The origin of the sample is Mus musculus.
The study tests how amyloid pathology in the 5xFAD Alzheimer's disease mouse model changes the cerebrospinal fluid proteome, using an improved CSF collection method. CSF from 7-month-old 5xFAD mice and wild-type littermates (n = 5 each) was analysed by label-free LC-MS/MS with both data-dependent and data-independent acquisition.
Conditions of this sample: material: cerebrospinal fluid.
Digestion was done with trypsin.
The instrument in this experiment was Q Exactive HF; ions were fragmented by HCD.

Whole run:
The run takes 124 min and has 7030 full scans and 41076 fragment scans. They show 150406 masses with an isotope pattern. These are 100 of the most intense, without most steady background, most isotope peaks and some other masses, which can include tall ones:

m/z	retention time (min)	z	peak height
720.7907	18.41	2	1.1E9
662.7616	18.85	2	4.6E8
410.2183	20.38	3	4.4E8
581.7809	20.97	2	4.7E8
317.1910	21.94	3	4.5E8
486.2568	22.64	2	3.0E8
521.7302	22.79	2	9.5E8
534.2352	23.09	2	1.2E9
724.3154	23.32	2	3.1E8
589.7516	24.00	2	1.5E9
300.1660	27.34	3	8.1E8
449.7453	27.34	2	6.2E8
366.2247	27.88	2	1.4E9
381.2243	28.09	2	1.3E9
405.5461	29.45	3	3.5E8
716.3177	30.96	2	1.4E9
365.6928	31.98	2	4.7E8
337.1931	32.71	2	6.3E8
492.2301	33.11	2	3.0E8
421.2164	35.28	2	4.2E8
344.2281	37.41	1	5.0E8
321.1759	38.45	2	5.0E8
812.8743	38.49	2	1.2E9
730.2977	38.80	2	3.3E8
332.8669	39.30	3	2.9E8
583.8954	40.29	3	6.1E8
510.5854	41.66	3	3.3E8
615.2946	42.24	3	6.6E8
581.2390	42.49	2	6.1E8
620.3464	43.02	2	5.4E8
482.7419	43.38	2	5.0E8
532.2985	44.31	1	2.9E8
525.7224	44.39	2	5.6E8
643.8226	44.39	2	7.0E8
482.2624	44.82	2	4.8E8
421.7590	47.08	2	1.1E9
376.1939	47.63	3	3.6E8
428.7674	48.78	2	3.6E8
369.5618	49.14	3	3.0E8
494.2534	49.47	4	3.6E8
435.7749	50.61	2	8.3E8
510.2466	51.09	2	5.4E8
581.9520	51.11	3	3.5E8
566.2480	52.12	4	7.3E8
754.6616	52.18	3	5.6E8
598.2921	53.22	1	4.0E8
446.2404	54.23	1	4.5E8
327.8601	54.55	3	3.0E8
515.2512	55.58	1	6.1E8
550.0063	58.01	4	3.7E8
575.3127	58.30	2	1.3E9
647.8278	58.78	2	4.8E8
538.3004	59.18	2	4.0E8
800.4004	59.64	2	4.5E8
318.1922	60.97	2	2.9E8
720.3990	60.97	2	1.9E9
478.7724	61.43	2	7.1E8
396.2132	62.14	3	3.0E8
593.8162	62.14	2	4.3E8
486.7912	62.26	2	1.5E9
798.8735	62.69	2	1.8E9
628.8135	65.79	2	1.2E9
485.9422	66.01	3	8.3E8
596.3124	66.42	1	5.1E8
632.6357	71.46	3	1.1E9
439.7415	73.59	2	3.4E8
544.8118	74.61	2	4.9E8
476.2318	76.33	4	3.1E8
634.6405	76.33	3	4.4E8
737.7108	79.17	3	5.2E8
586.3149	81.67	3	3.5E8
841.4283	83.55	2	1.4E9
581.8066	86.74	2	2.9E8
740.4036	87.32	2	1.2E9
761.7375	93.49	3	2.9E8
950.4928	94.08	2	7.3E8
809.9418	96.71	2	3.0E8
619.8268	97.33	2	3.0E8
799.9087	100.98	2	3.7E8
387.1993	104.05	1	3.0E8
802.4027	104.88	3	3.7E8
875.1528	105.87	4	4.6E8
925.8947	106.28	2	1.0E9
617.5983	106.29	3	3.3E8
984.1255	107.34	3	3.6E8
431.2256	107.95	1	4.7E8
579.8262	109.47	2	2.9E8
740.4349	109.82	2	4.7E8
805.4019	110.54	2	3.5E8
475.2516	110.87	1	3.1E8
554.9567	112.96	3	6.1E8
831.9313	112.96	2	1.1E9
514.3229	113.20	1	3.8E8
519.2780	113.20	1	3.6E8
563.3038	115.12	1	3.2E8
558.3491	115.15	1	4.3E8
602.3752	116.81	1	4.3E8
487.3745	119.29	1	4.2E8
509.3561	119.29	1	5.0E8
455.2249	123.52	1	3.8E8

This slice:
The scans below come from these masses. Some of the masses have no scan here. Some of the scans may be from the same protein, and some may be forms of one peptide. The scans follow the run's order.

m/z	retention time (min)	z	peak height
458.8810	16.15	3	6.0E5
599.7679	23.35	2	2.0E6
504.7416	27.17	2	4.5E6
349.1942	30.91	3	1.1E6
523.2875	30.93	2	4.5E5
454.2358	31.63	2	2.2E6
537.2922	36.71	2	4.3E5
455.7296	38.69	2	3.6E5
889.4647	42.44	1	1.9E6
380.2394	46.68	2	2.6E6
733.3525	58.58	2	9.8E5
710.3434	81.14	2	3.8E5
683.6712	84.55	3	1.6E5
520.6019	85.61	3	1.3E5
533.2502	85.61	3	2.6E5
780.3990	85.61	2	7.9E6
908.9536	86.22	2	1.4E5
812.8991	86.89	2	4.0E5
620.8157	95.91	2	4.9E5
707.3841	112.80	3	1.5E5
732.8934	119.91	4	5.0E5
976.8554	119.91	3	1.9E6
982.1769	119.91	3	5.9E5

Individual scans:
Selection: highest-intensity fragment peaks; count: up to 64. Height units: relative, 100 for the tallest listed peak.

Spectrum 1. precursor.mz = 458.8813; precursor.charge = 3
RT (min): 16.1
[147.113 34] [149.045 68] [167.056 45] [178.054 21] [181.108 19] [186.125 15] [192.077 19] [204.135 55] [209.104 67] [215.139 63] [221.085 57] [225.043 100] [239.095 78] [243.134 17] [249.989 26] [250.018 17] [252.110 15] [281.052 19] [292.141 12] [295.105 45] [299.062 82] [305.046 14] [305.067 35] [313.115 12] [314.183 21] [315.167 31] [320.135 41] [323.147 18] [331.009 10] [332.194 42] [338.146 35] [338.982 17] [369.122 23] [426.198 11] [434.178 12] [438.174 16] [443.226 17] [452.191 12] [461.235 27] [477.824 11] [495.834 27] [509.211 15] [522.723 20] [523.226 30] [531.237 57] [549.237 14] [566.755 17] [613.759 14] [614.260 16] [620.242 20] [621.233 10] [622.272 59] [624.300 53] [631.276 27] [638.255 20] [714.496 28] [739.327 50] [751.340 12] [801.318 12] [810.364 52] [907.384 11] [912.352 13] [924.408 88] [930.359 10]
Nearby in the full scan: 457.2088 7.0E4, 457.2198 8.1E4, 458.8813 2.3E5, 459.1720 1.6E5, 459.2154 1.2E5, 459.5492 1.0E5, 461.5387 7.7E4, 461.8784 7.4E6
ID: IEAHNADYEQGK
Posterior probability: 99%
Fragment matches:
147.113 y1
204.135 y2
332.194 y3
461.235 y4
624.300 y5
739.327 y6
810.364 y7
924.408 y8
531.237 y9++
566.755 y10++
631.276 y11++
243.134 b2
751.340 b7
186.125 y2-H2O
314.183 y3-H2O
315.167 y3-NH3
443.226 y4-H2O
907.384 y8-NH3
522.723 y9-NH3++
622.272 y11-H2O++
215.139 a2
320.135 int. EAH-H2O
323.147 int. AHN
338.146 int. EAH
438.174 int. HNAD
452.191 int. EAHN

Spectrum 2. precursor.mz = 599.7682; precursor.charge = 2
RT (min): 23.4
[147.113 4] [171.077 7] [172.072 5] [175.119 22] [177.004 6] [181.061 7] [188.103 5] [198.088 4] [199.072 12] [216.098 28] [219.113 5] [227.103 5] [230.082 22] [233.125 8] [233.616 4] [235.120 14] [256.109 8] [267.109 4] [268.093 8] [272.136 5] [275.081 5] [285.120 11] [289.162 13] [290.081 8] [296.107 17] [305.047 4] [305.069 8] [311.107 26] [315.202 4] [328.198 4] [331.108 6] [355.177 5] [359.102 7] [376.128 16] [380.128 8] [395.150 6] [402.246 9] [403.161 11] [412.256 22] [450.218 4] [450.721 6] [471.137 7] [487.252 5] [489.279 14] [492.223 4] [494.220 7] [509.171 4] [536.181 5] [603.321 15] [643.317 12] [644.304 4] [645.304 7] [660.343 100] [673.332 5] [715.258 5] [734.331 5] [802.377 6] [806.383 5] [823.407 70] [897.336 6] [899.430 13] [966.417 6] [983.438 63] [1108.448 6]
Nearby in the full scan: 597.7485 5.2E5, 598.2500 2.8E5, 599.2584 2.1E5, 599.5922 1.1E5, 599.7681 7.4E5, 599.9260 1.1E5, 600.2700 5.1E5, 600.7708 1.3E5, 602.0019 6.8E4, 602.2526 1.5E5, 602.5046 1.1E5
ID: TNC(+57.02)YGNSLNR
Posterior probability: 99%
Fragment matches:
175.119 y1
289.162 y2
402.246 y3
489.279 y4
603.321 y5
660.343 y6
823.407 y7
983.438 y8
492.223 y8++
216.098 b2
376.128 b3
272.136 y2-NH3
643.317 y6-NH3
806.383 y7-NH3
966.417 y8-NH3
198.088 b2-H2O
199.072 b2-NH3
359.102 b3-NH3
188.103 a2
172.072 int. GN
275.081 int. NC(+57.02)

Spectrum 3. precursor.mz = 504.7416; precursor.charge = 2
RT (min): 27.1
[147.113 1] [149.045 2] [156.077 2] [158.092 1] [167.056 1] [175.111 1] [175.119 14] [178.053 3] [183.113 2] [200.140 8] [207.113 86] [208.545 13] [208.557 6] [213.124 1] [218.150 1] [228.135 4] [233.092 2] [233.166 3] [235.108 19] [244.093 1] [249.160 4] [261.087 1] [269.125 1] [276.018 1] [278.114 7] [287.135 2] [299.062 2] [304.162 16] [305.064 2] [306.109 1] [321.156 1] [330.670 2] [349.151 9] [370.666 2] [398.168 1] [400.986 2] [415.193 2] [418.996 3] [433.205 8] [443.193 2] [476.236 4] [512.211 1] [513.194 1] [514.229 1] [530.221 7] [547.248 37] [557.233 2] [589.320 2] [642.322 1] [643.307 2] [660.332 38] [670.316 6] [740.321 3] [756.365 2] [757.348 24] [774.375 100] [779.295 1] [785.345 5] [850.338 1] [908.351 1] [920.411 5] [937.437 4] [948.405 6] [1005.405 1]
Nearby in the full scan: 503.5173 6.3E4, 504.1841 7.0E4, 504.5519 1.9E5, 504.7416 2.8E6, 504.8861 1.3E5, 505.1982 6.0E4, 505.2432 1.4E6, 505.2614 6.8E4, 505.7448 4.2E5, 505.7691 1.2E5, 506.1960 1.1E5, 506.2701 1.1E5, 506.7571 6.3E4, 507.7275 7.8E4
ID: AYNLNEER
Posterior probability: 99%
Fragment matches:
175.119 y1
304.162 y2
433.205 y3
547.248 y4
660.332 y5
330.670 y5++
774.375 y6
937.437 y7
235.108 b2
349.151 b3
158.092 y1-NH3
287.135 y2-NH3
415.193 y3-H2O
530.221 y4-NH3
642.322 y5-H2O
643.307 y5-NH3
756.365 y6-H2O
757.348 y6-NH3
920.411 y7-NH3
207.113 a2
321.156 a3
200.140 int. NL-CO
228.135 int. NL
244.093 int. NE
278.114 int. YN

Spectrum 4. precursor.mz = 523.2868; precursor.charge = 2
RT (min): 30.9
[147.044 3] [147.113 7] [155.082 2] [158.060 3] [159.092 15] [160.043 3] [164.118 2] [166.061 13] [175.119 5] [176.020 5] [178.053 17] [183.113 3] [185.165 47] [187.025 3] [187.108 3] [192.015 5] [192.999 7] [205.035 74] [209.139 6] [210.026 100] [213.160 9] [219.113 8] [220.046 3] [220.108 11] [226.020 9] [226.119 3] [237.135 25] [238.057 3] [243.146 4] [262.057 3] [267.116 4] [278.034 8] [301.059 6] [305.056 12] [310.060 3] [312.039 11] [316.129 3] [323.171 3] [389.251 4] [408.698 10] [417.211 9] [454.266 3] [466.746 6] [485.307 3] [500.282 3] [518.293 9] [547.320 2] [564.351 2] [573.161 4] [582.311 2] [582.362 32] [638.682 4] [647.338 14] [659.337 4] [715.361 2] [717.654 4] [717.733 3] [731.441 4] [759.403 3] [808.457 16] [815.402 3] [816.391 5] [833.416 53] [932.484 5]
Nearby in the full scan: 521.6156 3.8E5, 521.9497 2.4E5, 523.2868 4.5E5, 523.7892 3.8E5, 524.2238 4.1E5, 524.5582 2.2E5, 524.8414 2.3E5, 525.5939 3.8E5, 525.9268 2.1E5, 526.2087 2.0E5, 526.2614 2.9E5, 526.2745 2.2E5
ID: LVWEENKK
Posterior probability: 99%
Fragment matches:
147.113 y1
389.251 y3
518.293 y4
647.338 y5
833.416 y6
417.211 y6++
932.484 y7
466.746 y7++
213.160 b2
500.282 y4-H2O
815.402 y6-H2O
816.391 y6-NH3
408.698 y6-NH3++
185.165 a2
159.092 Imm-W

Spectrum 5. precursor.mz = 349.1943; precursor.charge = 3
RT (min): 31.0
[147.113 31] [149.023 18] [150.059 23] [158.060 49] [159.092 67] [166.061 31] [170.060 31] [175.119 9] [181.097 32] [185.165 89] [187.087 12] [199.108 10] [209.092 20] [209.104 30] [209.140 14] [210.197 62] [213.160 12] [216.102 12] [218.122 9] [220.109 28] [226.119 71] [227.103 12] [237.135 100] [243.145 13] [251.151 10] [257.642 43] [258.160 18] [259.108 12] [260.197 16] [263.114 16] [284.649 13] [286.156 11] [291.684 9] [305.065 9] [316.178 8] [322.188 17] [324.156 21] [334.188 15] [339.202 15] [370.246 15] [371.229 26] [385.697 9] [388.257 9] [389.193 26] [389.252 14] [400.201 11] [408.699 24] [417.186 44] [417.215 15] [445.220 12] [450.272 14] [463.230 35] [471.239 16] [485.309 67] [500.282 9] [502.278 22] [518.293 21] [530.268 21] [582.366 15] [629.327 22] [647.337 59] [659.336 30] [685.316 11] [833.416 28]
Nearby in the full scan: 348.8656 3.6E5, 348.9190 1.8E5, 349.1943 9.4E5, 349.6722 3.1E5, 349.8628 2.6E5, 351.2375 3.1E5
The same neutral mass as scan 4, at another charge and at about the same time. The peaks in common include that scan's b2, y1, y3, y4, y5, y6 and y6++.
ID: LVWEENKK
Posterior probability: 99%
Fragment matches:
147.113 y1
389.252 y3
518.293 y4
647.337 y5
833.416 y6
417.215 y6++
213.160 b2
500.282 y4-H2O
629.327 y5-H2O
408.699 y6-NH3++
185.165 a2
159.092 Imm-W

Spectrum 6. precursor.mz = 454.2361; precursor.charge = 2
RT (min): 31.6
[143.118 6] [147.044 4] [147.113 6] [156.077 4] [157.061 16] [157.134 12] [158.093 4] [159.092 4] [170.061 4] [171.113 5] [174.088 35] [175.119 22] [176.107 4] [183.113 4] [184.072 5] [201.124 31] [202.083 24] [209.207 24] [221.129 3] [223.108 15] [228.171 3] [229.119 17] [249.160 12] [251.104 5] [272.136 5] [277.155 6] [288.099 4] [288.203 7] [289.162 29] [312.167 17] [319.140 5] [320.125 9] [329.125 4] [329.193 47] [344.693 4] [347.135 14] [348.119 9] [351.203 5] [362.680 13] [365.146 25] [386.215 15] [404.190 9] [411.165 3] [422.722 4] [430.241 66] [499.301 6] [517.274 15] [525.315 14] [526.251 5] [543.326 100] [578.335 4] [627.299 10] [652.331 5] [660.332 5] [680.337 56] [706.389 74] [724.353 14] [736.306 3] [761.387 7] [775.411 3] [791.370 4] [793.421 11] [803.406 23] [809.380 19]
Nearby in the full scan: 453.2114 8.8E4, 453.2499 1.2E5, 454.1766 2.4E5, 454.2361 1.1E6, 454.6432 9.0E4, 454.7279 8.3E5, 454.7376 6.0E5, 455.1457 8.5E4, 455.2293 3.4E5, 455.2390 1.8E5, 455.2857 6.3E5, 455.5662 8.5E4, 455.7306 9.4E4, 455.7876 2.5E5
ID: NSYLTPGR
Posterior probability: 99%
Fragment matches:
175.119 y1
329.193 y3
430.241 y4
543.326 y5
706.389 y6
793.421 y7
202.083 b2
365.146 b3
158.093 y1-NH3
312.167 y3-NH3
525.315 y5-H2O
344.693 y6-H2O++
775.411 y7-H2O
184.072 b2-H2O
347.135 b3-H2O
348.119 b3-NH3
174.088 a2
223.108 int. SY-CO
249.160 int. YL-CO
251.104 int. SY
277.155 int. YL

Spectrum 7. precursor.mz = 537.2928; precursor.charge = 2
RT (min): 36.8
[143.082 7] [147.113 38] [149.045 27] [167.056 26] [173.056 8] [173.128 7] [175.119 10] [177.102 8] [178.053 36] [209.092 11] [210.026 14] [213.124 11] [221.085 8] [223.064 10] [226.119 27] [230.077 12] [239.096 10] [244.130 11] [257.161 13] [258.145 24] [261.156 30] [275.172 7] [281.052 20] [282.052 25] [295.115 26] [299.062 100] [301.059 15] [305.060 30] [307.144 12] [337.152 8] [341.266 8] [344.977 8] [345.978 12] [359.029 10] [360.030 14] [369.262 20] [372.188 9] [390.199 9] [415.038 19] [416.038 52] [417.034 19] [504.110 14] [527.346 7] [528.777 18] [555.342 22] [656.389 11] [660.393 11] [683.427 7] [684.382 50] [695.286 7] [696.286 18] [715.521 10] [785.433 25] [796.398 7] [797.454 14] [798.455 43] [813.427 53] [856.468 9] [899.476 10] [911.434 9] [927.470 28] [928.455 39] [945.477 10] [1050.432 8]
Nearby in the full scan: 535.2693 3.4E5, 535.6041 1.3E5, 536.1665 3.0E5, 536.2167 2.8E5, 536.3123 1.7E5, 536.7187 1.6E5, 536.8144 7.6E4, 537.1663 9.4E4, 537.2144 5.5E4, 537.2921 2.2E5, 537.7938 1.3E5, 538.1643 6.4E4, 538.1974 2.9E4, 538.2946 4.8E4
ID: RLVWEENK
Posterior probability: 80%
Other possibilities: something unlisted 20%
Fragment matches:
147.113 y1
261.156 y2
390.199 y3
369.262 b3
555.342 b4
684.382 b5
813.427 b6
927.470 b7
244.130 y2-NH3
372.188 y3-H2O
796.398 b6-NH3
341.266 a3
527.346 a4
656.389 a5
785.433 a6
899.476 a7
528.777 precursor-NH3++

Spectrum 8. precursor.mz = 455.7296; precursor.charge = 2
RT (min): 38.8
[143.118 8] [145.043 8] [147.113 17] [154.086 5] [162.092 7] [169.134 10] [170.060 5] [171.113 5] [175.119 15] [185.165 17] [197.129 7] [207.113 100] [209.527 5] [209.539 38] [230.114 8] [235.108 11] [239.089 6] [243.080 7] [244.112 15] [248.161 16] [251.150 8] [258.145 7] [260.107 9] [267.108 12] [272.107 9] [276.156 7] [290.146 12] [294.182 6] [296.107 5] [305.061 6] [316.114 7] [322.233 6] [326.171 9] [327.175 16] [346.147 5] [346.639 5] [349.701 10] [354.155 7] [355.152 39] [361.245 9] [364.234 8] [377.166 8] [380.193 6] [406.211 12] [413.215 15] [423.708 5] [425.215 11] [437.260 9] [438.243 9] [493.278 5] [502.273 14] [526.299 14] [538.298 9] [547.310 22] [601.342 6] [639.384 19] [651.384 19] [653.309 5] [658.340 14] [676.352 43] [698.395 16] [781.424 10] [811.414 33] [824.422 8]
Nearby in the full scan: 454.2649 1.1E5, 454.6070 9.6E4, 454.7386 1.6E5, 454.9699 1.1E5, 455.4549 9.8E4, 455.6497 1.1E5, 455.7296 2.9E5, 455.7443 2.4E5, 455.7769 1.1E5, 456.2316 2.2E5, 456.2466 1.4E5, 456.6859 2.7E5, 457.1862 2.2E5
ID: SFEGELTK
Posterior probability: 99%
Fragment matches:
147.113 y1
248.161 y2
361.245 y3
547.310 y5
676.352 y6
235.108 b2
658.340 y6-H2O
207.113 a2
316.114 int. EGE

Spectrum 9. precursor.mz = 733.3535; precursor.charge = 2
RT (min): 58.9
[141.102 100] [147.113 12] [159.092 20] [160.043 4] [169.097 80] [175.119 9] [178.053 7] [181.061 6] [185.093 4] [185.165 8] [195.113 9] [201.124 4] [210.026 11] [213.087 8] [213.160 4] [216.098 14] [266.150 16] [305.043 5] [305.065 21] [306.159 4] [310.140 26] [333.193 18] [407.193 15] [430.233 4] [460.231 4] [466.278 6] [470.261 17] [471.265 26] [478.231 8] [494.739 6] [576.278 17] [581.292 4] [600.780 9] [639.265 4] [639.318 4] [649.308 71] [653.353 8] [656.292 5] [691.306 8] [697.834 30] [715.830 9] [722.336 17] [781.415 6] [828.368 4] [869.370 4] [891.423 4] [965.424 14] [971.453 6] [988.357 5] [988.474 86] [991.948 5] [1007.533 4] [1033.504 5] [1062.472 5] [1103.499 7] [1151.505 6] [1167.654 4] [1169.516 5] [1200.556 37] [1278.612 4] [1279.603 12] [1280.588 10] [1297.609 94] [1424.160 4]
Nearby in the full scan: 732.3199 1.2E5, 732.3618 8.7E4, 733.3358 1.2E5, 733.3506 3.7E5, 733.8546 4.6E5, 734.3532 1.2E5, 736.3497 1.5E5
ID: APPPDPSLDNEWK
Posterior probability: 99%
Fragment matches:
147.113 y1
333.193 y2
576.278 y4
691.306 y5
891.423 y7
988.474 y8
494.739 y8++
1103.499 y9
1200.556 y10
600.780 y10++
1297.609 y11
649.308 y11++
697.834 y12++
169.097 b2
266.150 b3
478.231 b5
971.453 y8-NH3
1279.603 y11-H2O
1280.588 y11-NH3
141.102 a2
185.093 int. PS
195.113 int. PP
201.124 int. SL
213.087 int. PD
310.140 int. PPD
407.193 int. PPPD
656.292 int. PSLDNE
159.092 Imm-W

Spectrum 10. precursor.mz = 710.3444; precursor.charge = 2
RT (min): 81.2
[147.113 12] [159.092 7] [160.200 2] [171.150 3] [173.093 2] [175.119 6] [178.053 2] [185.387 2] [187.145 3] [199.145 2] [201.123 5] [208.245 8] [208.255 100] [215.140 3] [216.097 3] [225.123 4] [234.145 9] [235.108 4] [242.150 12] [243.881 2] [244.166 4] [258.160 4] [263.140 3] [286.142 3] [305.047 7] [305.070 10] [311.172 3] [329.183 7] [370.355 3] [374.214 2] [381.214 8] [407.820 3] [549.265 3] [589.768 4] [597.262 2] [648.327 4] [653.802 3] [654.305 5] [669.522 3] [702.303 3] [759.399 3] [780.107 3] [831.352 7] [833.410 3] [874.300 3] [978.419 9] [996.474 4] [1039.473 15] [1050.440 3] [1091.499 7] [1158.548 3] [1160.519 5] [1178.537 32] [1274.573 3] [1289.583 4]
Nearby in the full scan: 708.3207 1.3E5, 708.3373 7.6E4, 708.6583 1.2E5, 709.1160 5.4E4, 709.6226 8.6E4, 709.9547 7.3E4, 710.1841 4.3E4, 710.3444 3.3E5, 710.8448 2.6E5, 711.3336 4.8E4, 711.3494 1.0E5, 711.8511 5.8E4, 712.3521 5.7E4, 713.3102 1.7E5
ID: LQSLFESPDFSK, carrying a sodium ion in place of a proton (+21.982 Da) at an undetermined site
Posterior probability: 90%
Fragment matches:
147.113 y1
234.145 y2
381.214 y3
702.303 y6
831.352 y7
978.419 y8
1091.499 y9
1178.537 y10
589.768 y10++
653.802 y11++
242.150 b2
329.183 b3
1039.473 b9
597.262 y5-H2O
1160.519 y10-H2O
225.123 b2-NH3
311.172 b3-H2O
654.305 y11++ isotope

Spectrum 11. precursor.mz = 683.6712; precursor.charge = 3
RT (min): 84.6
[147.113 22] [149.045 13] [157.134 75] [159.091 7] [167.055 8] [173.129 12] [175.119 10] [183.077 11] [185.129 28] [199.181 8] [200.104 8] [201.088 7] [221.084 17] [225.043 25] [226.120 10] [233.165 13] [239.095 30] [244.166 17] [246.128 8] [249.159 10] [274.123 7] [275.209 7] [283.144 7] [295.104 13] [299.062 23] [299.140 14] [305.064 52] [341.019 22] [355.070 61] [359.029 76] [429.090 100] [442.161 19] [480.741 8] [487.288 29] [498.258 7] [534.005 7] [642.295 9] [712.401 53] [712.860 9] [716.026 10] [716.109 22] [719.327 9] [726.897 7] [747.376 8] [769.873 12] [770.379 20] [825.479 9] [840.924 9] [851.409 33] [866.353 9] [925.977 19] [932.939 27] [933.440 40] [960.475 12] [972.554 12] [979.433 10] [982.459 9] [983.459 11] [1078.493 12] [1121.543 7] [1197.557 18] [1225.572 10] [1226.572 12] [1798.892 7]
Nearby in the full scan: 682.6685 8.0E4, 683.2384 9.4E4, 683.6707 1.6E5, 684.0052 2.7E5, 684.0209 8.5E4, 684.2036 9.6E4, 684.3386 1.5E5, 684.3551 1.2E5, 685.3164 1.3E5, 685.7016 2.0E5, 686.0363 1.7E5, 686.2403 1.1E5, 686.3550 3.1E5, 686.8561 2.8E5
ID: ALYYDLITNPDIHSTYK + a sodium ion in place of a proton (+21.982 Da) (site open)
Posterior probability: 40%
Other possibilities: something unlisted 60%
Fragment matches:
147.113 y1
498.258 y4
982.459 y8
1197.557 y10
769.873 y13++
851.409 y14++
932.939 y15++
185.129 b2
1078.493 y9-H2O
157.134 a2
770.379 y13++ isotope
933.440 y15++ isotope

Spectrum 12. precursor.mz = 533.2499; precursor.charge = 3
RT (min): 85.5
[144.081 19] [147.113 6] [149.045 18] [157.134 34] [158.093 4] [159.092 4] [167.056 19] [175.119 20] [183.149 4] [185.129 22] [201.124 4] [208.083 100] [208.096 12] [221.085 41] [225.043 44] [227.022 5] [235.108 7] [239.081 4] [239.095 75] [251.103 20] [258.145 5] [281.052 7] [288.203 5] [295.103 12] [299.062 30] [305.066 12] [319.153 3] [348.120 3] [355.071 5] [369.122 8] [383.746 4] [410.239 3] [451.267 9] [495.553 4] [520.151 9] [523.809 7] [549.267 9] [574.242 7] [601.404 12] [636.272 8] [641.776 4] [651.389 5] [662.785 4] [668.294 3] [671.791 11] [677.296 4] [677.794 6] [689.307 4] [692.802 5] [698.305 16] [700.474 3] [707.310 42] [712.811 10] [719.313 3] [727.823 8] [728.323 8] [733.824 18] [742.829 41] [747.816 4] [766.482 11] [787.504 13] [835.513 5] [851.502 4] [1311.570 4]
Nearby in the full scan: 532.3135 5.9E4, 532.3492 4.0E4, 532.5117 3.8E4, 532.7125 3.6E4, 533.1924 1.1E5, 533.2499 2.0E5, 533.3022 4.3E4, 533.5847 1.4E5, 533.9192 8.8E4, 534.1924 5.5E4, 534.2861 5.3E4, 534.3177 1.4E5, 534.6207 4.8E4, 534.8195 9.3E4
ID: LAAAVSNFGYDLYR with a calcium ion in place of two protons (+37.947 Da); the site is not settled
Posterior probability: 40%
Other possibilities: something unlisted 60%
Fragment matches:
175.119 y1
451.267 y3
636.272 y10++
671.791 y11++
707.310 y12++
742.829 y13++
495.553 y13+++
185.129 b2
158.093 y1-NH3
662.785 y11-H2O++
698.305 y12-H2O++
733.824 y13-H2O++
157.134 a2
258.145 int. AVS

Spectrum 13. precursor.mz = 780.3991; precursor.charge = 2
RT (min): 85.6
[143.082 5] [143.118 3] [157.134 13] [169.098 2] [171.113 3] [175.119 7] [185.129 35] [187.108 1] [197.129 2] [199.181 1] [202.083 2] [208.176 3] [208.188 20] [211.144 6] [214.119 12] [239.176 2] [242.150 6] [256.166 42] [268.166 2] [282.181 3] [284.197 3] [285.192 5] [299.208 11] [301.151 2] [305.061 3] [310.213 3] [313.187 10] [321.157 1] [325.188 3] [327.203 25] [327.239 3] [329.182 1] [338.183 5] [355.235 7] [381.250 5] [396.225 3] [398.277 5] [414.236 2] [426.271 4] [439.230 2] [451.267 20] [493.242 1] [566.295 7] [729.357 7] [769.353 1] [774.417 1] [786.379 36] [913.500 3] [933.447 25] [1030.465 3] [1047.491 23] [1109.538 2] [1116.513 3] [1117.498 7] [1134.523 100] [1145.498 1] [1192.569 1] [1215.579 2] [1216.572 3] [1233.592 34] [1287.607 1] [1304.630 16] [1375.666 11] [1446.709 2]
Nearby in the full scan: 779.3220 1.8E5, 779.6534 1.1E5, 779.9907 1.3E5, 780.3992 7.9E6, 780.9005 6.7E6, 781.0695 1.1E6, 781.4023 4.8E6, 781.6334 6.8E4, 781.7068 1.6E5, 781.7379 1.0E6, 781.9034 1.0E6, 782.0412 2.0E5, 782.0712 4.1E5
ID: LAAAVSNFGYDLYR
Posterior probability: 99%
Fragment matches:
175.119 y1
338.183 y2
451.267 y3
566.295 y4
729.357 y5
786.379 y6
933.447 y7
1047.491 y8
1134.523 y9
1233.592 y10
1304.630 y11
1375.666 y12
1446.709 y13
185.129 b2
256.166 b3
327.203 b4
426.271 b5
774.417 b8
1109.538 b11
321.157 y2-NH3
769.353 y6-NH3
1030.465 y8-NH3
1116.513 y9-H2O
1117.498 y9-NH3
1215.579 y10-H2O
1216.572 y10-NH3
1287.607 y11-NH3
157.134 a2
299.208 a4
398.277 a5
143.082 int. AA
143.118 int. AV-CO
169.098 int. VS-H2O
171.113 int. AV
187.108 int. VS
202.083 int. SN
214.119 int. AAA
242.150 int. AAV
301.151 int. VSN
313.187 int. AAAV
329.182 int. AAVS

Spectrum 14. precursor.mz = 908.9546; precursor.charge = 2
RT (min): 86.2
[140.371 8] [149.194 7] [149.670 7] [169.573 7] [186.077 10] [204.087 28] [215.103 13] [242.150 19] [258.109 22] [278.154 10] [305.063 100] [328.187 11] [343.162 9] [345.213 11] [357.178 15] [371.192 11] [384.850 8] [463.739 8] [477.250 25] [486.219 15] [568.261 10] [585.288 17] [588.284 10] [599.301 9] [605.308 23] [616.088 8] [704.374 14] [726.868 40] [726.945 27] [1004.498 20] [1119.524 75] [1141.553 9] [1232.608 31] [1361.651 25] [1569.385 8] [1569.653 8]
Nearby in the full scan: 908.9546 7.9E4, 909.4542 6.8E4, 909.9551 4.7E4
ID: VDLQEIN(+0.98)NWVQAQMK
Posterior probability: 98%
Fragment matches:
278.154 y2
477.250 y4
605.308 y5
704.374 y6
1004.498 y8
1119.524 y9
1232.608 y10
1361.651 y11
215.103 b2
328.187 b3
585.288 b5
588.284 y5-NH3
568.261 b5-NH3
242.150 int. LQ
258.109 int. QE
343.162 int. IN(+0.98)N
357.178 int. DLQ
371.192 int. LQE
486.219 int. DLQE

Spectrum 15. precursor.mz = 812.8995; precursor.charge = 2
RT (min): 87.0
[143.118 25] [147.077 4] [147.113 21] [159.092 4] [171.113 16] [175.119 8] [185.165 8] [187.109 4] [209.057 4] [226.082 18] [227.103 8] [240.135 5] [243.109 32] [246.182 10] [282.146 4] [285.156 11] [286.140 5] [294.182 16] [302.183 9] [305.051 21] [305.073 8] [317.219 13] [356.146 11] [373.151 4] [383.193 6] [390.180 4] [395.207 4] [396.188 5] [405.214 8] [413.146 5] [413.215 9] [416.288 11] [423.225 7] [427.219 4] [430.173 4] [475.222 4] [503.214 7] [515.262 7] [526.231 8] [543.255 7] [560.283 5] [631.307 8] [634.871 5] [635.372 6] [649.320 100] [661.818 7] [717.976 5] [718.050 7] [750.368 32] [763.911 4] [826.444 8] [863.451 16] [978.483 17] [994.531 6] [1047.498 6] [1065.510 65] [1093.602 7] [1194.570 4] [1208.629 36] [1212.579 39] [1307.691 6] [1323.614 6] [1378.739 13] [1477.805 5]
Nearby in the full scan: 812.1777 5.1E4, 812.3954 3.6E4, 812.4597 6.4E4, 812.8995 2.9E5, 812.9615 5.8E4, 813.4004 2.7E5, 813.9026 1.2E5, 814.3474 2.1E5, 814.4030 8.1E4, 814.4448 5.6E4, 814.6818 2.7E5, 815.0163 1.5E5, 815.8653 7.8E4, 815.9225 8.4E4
ID: GLNQFSDLTPEEFK
Posterior probability: 99%
Fragment matches:
147.113 y1
294.182 y2
423.225 y3
649.320 y5
750.368 y6
863.451 y7
978.483 y8
1065.510 y9
1212.579 y10
171.113 b2
285.156 b3
413.215 b4
560.283 b5
405.214 y3-H2O
631.307 y5-H2O
1047.498 y9-H2O
1194.570 y10-H2O
1323.614 y11-NH3
661.818 y11-H2O++
395.207 b4-H2O
396.188 b4-NH3
543.255 b5-NH3
143.118 a2
227.103 int. PE
243.109 int. NQ
356.146 int. PEE
390.180 int. NQF
427.219 int. DLTP
503.214 int. PEEF

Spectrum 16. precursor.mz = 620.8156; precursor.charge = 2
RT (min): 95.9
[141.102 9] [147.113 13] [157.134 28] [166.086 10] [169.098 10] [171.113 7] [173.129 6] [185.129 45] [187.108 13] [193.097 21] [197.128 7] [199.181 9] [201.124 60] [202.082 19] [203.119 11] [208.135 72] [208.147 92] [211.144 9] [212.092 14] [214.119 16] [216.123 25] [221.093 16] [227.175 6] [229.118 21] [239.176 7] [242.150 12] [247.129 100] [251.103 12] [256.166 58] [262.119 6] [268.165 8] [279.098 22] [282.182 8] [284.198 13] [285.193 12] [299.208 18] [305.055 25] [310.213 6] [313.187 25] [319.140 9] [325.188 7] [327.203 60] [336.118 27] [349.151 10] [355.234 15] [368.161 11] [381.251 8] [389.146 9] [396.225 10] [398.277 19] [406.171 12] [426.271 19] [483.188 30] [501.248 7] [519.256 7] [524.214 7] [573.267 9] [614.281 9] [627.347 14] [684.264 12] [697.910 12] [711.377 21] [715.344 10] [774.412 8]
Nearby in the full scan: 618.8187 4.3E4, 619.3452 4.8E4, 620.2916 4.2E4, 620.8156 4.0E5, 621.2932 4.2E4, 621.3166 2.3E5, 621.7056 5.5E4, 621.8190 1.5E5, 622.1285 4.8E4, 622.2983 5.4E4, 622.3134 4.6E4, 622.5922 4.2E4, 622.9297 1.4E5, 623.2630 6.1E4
Against scan 13, the neutral mass is about 319.17 Da lighter. Shared peaks include scan 13's b2, b3, b4, b5 and b8. Moved by the same mass: scan 13's y4 to 247.129 (y2 here), y7 to 614.281 (y5 here).
ID: LAAAVSNFGYDL
Posterior probability: 99%
Fragment matches:
247.129 y2
614.281 y5
185.129 b2
256.166 b3
327.203 b4
426.271 b5
627.347 b7
774.412 b8
229.118 y2-H2O
157.134 a2
299.208 a4
398.277 a5
214.119 int. AAA
242.150 int. AAV
313.187 int. AAAV
319.140 int. NFG
336.118 int. GYD
349.151 int. SNF
368.161 int. FGY
406.171 int. SNFG
483.188 int. FGYD

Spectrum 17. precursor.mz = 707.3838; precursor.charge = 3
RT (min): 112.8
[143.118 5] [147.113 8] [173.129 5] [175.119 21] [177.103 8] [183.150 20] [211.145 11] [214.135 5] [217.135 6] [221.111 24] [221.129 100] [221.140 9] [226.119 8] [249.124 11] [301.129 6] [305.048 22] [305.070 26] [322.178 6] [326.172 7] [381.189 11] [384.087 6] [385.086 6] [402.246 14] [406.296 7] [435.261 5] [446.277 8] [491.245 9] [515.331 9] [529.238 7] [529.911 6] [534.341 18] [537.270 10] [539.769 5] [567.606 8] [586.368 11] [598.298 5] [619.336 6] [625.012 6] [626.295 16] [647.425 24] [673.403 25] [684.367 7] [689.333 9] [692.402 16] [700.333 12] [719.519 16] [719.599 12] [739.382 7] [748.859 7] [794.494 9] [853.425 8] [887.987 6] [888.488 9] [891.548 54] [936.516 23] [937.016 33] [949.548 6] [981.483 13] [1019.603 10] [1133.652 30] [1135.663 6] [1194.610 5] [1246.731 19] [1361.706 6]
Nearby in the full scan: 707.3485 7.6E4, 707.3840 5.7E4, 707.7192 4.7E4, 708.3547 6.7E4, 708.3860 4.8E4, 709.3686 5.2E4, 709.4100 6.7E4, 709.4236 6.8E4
ID: TFPLDYHLNQPFLFVLR
Posterior probability: 80%
Other possibilities: TFPLDYHLNQPFIFVLR 15%
Fragment matches (top candidate):
175.119 y1
534.341 y4
647.425 y5
794.494 y6
891.548 y7
446.277 y7++
1019.603 y8
1133.652 y9
1246.731 y10
692.402 y11++
887.987 y14++
936.516 y15++
249.124 b2
221.129 a2
183.150 int. PL-CO
211.145 int. PL
226.119 int. QP
301.129 int. YH
326.172 int. PLD
529.238 int. LDYH
626.295 int. PLDYH
739.382 int. PLDYHL
888.488 y14++ isotope
937.016 y15++ isotope

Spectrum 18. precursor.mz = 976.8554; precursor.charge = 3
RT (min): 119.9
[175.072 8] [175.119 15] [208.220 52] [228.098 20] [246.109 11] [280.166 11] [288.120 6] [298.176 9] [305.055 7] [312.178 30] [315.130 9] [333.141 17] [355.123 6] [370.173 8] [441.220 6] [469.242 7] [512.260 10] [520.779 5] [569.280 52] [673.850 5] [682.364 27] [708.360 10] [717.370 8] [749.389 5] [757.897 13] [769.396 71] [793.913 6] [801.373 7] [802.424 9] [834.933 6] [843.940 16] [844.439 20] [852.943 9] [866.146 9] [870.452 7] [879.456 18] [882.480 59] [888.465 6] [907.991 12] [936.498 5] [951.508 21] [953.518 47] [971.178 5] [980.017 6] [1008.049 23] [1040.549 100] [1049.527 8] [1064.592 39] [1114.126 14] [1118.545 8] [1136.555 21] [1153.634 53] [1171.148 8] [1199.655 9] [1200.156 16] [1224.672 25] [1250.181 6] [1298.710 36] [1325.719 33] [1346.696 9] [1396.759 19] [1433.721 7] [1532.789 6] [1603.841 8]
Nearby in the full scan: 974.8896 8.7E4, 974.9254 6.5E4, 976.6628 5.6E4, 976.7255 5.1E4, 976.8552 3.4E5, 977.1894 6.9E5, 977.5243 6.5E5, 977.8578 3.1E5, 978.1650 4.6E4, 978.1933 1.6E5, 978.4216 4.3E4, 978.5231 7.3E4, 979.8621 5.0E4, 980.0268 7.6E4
ID: unassigned

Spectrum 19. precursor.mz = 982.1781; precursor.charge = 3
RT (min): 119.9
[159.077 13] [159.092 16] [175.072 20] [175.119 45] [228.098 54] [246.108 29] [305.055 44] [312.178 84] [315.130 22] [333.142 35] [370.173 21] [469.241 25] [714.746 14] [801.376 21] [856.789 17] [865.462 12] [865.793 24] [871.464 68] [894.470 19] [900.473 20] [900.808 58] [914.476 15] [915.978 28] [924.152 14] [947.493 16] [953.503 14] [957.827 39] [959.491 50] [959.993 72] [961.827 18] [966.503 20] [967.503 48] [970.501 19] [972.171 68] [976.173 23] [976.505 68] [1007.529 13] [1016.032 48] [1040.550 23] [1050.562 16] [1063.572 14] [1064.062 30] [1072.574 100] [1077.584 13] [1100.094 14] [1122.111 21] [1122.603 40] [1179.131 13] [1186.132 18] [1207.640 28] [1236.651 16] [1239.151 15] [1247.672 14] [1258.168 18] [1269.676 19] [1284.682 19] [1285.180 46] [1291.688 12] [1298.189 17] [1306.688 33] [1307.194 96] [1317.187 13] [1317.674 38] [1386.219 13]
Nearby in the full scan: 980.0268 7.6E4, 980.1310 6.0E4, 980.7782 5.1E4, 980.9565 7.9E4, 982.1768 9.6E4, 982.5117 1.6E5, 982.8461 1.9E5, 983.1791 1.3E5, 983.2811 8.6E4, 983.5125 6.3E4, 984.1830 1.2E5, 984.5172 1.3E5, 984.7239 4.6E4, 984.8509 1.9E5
ID: unknown

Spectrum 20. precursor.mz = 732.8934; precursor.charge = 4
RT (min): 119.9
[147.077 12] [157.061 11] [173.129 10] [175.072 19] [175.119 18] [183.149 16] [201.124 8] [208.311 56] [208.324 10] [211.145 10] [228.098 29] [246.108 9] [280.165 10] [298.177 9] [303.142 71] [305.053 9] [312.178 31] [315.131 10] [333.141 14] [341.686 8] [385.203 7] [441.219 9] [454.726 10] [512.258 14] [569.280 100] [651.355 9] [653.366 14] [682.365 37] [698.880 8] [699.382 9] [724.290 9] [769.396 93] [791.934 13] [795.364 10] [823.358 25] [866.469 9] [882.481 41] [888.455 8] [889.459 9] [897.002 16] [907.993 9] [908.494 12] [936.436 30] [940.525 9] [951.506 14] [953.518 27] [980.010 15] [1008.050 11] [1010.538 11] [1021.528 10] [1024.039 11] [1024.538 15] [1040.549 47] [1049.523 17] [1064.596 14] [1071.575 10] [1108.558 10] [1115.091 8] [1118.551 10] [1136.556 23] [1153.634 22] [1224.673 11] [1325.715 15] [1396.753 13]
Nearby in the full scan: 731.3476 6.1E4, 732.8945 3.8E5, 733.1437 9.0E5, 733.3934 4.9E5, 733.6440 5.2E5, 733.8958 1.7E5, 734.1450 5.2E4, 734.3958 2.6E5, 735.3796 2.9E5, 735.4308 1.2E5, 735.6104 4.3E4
ID: no confident match

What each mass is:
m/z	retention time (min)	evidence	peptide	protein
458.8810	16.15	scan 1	IEAHNADYEQGK	Ctla2a
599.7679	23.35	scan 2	TNC(+57.02)YGNSLNR	Ctla2a
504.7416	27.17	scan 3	AYNLNEER	Ctla2a
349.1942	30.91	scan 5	LVWEENKK	Ctla2a
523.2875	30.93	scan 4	LVWEENKK	Ctla2a
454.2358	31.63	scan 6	NSYLTPGR	Ctla2a (or a close relative)
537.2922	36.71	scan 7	RLVWEENK (uncertain)	Ctla2a, if the peptide is right
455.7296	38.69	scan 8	SFEGELTK	Serpinf1
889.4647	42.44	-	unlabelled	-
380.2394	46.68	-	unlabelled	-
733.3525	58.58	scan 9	APPPDPSLDNEWK	Ctla2a
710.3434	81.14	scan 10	LQSLFESPDFSK and a sodium ion in place of a proton (+21.982 Da), position not fixed by the fragments	Serpinf1
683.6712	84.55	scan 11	ALYYDLITNPDIHSTYK, carrying a sodium ion in place of a proton (+21.982 Da) at an undetermined site (only a guess)	Serpinf1, if the peptide is right
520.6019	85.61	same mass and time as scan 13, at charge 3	LAAAVSNFGYDLYR	Serpinf1
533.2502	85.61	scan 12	LAAAVSNFGYDLYR + a calcium ion in place of two protons (+37.947 Da) (site open) (only a guess)	Serpinf1, if the peptide is right
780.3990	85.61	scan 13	LAAAVSNFGYDLYR	Serpinf1
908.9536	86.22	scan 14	VDLQEIN(+0.98)NWVQAQMK	Serpinf1
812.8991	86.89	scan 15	GLNQFSDLTPEEFK	Ctla2a
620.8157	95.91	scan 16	LAAAVSNFGYDL	Serpinf1
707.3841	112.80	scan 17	TFPLDYHLNQPFLFVLR (I or L uncertain)	Serpinf1
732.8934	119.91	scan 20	unlabelled	-
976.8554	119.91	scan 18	unlabelled	-
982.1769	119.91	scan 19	unlabelled	-

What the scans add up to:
- Scans 1, 2, 3, 4, 5, 6, 9 and 15: 7 peptides of Protein CTLA-2-alpha (Ctla2a, P12399). These scans cover residues 29-41, 50-57, 61-68, 70-81, 87-110 and 126-133 of its 137 residues. 1 of the peptides could also come from a close relative. Scan 7 may belong here too.
- Scans 8, 10, 13, 14, 16 and 17: 6 peptides of Pigment epithelium-derived factor (Serpinf1, P97298). These scans cover residues 53-66, 174-188, 319-326, 333-344 and 382-398 of its 417 residues. Scans 11 and 12 may belong here too.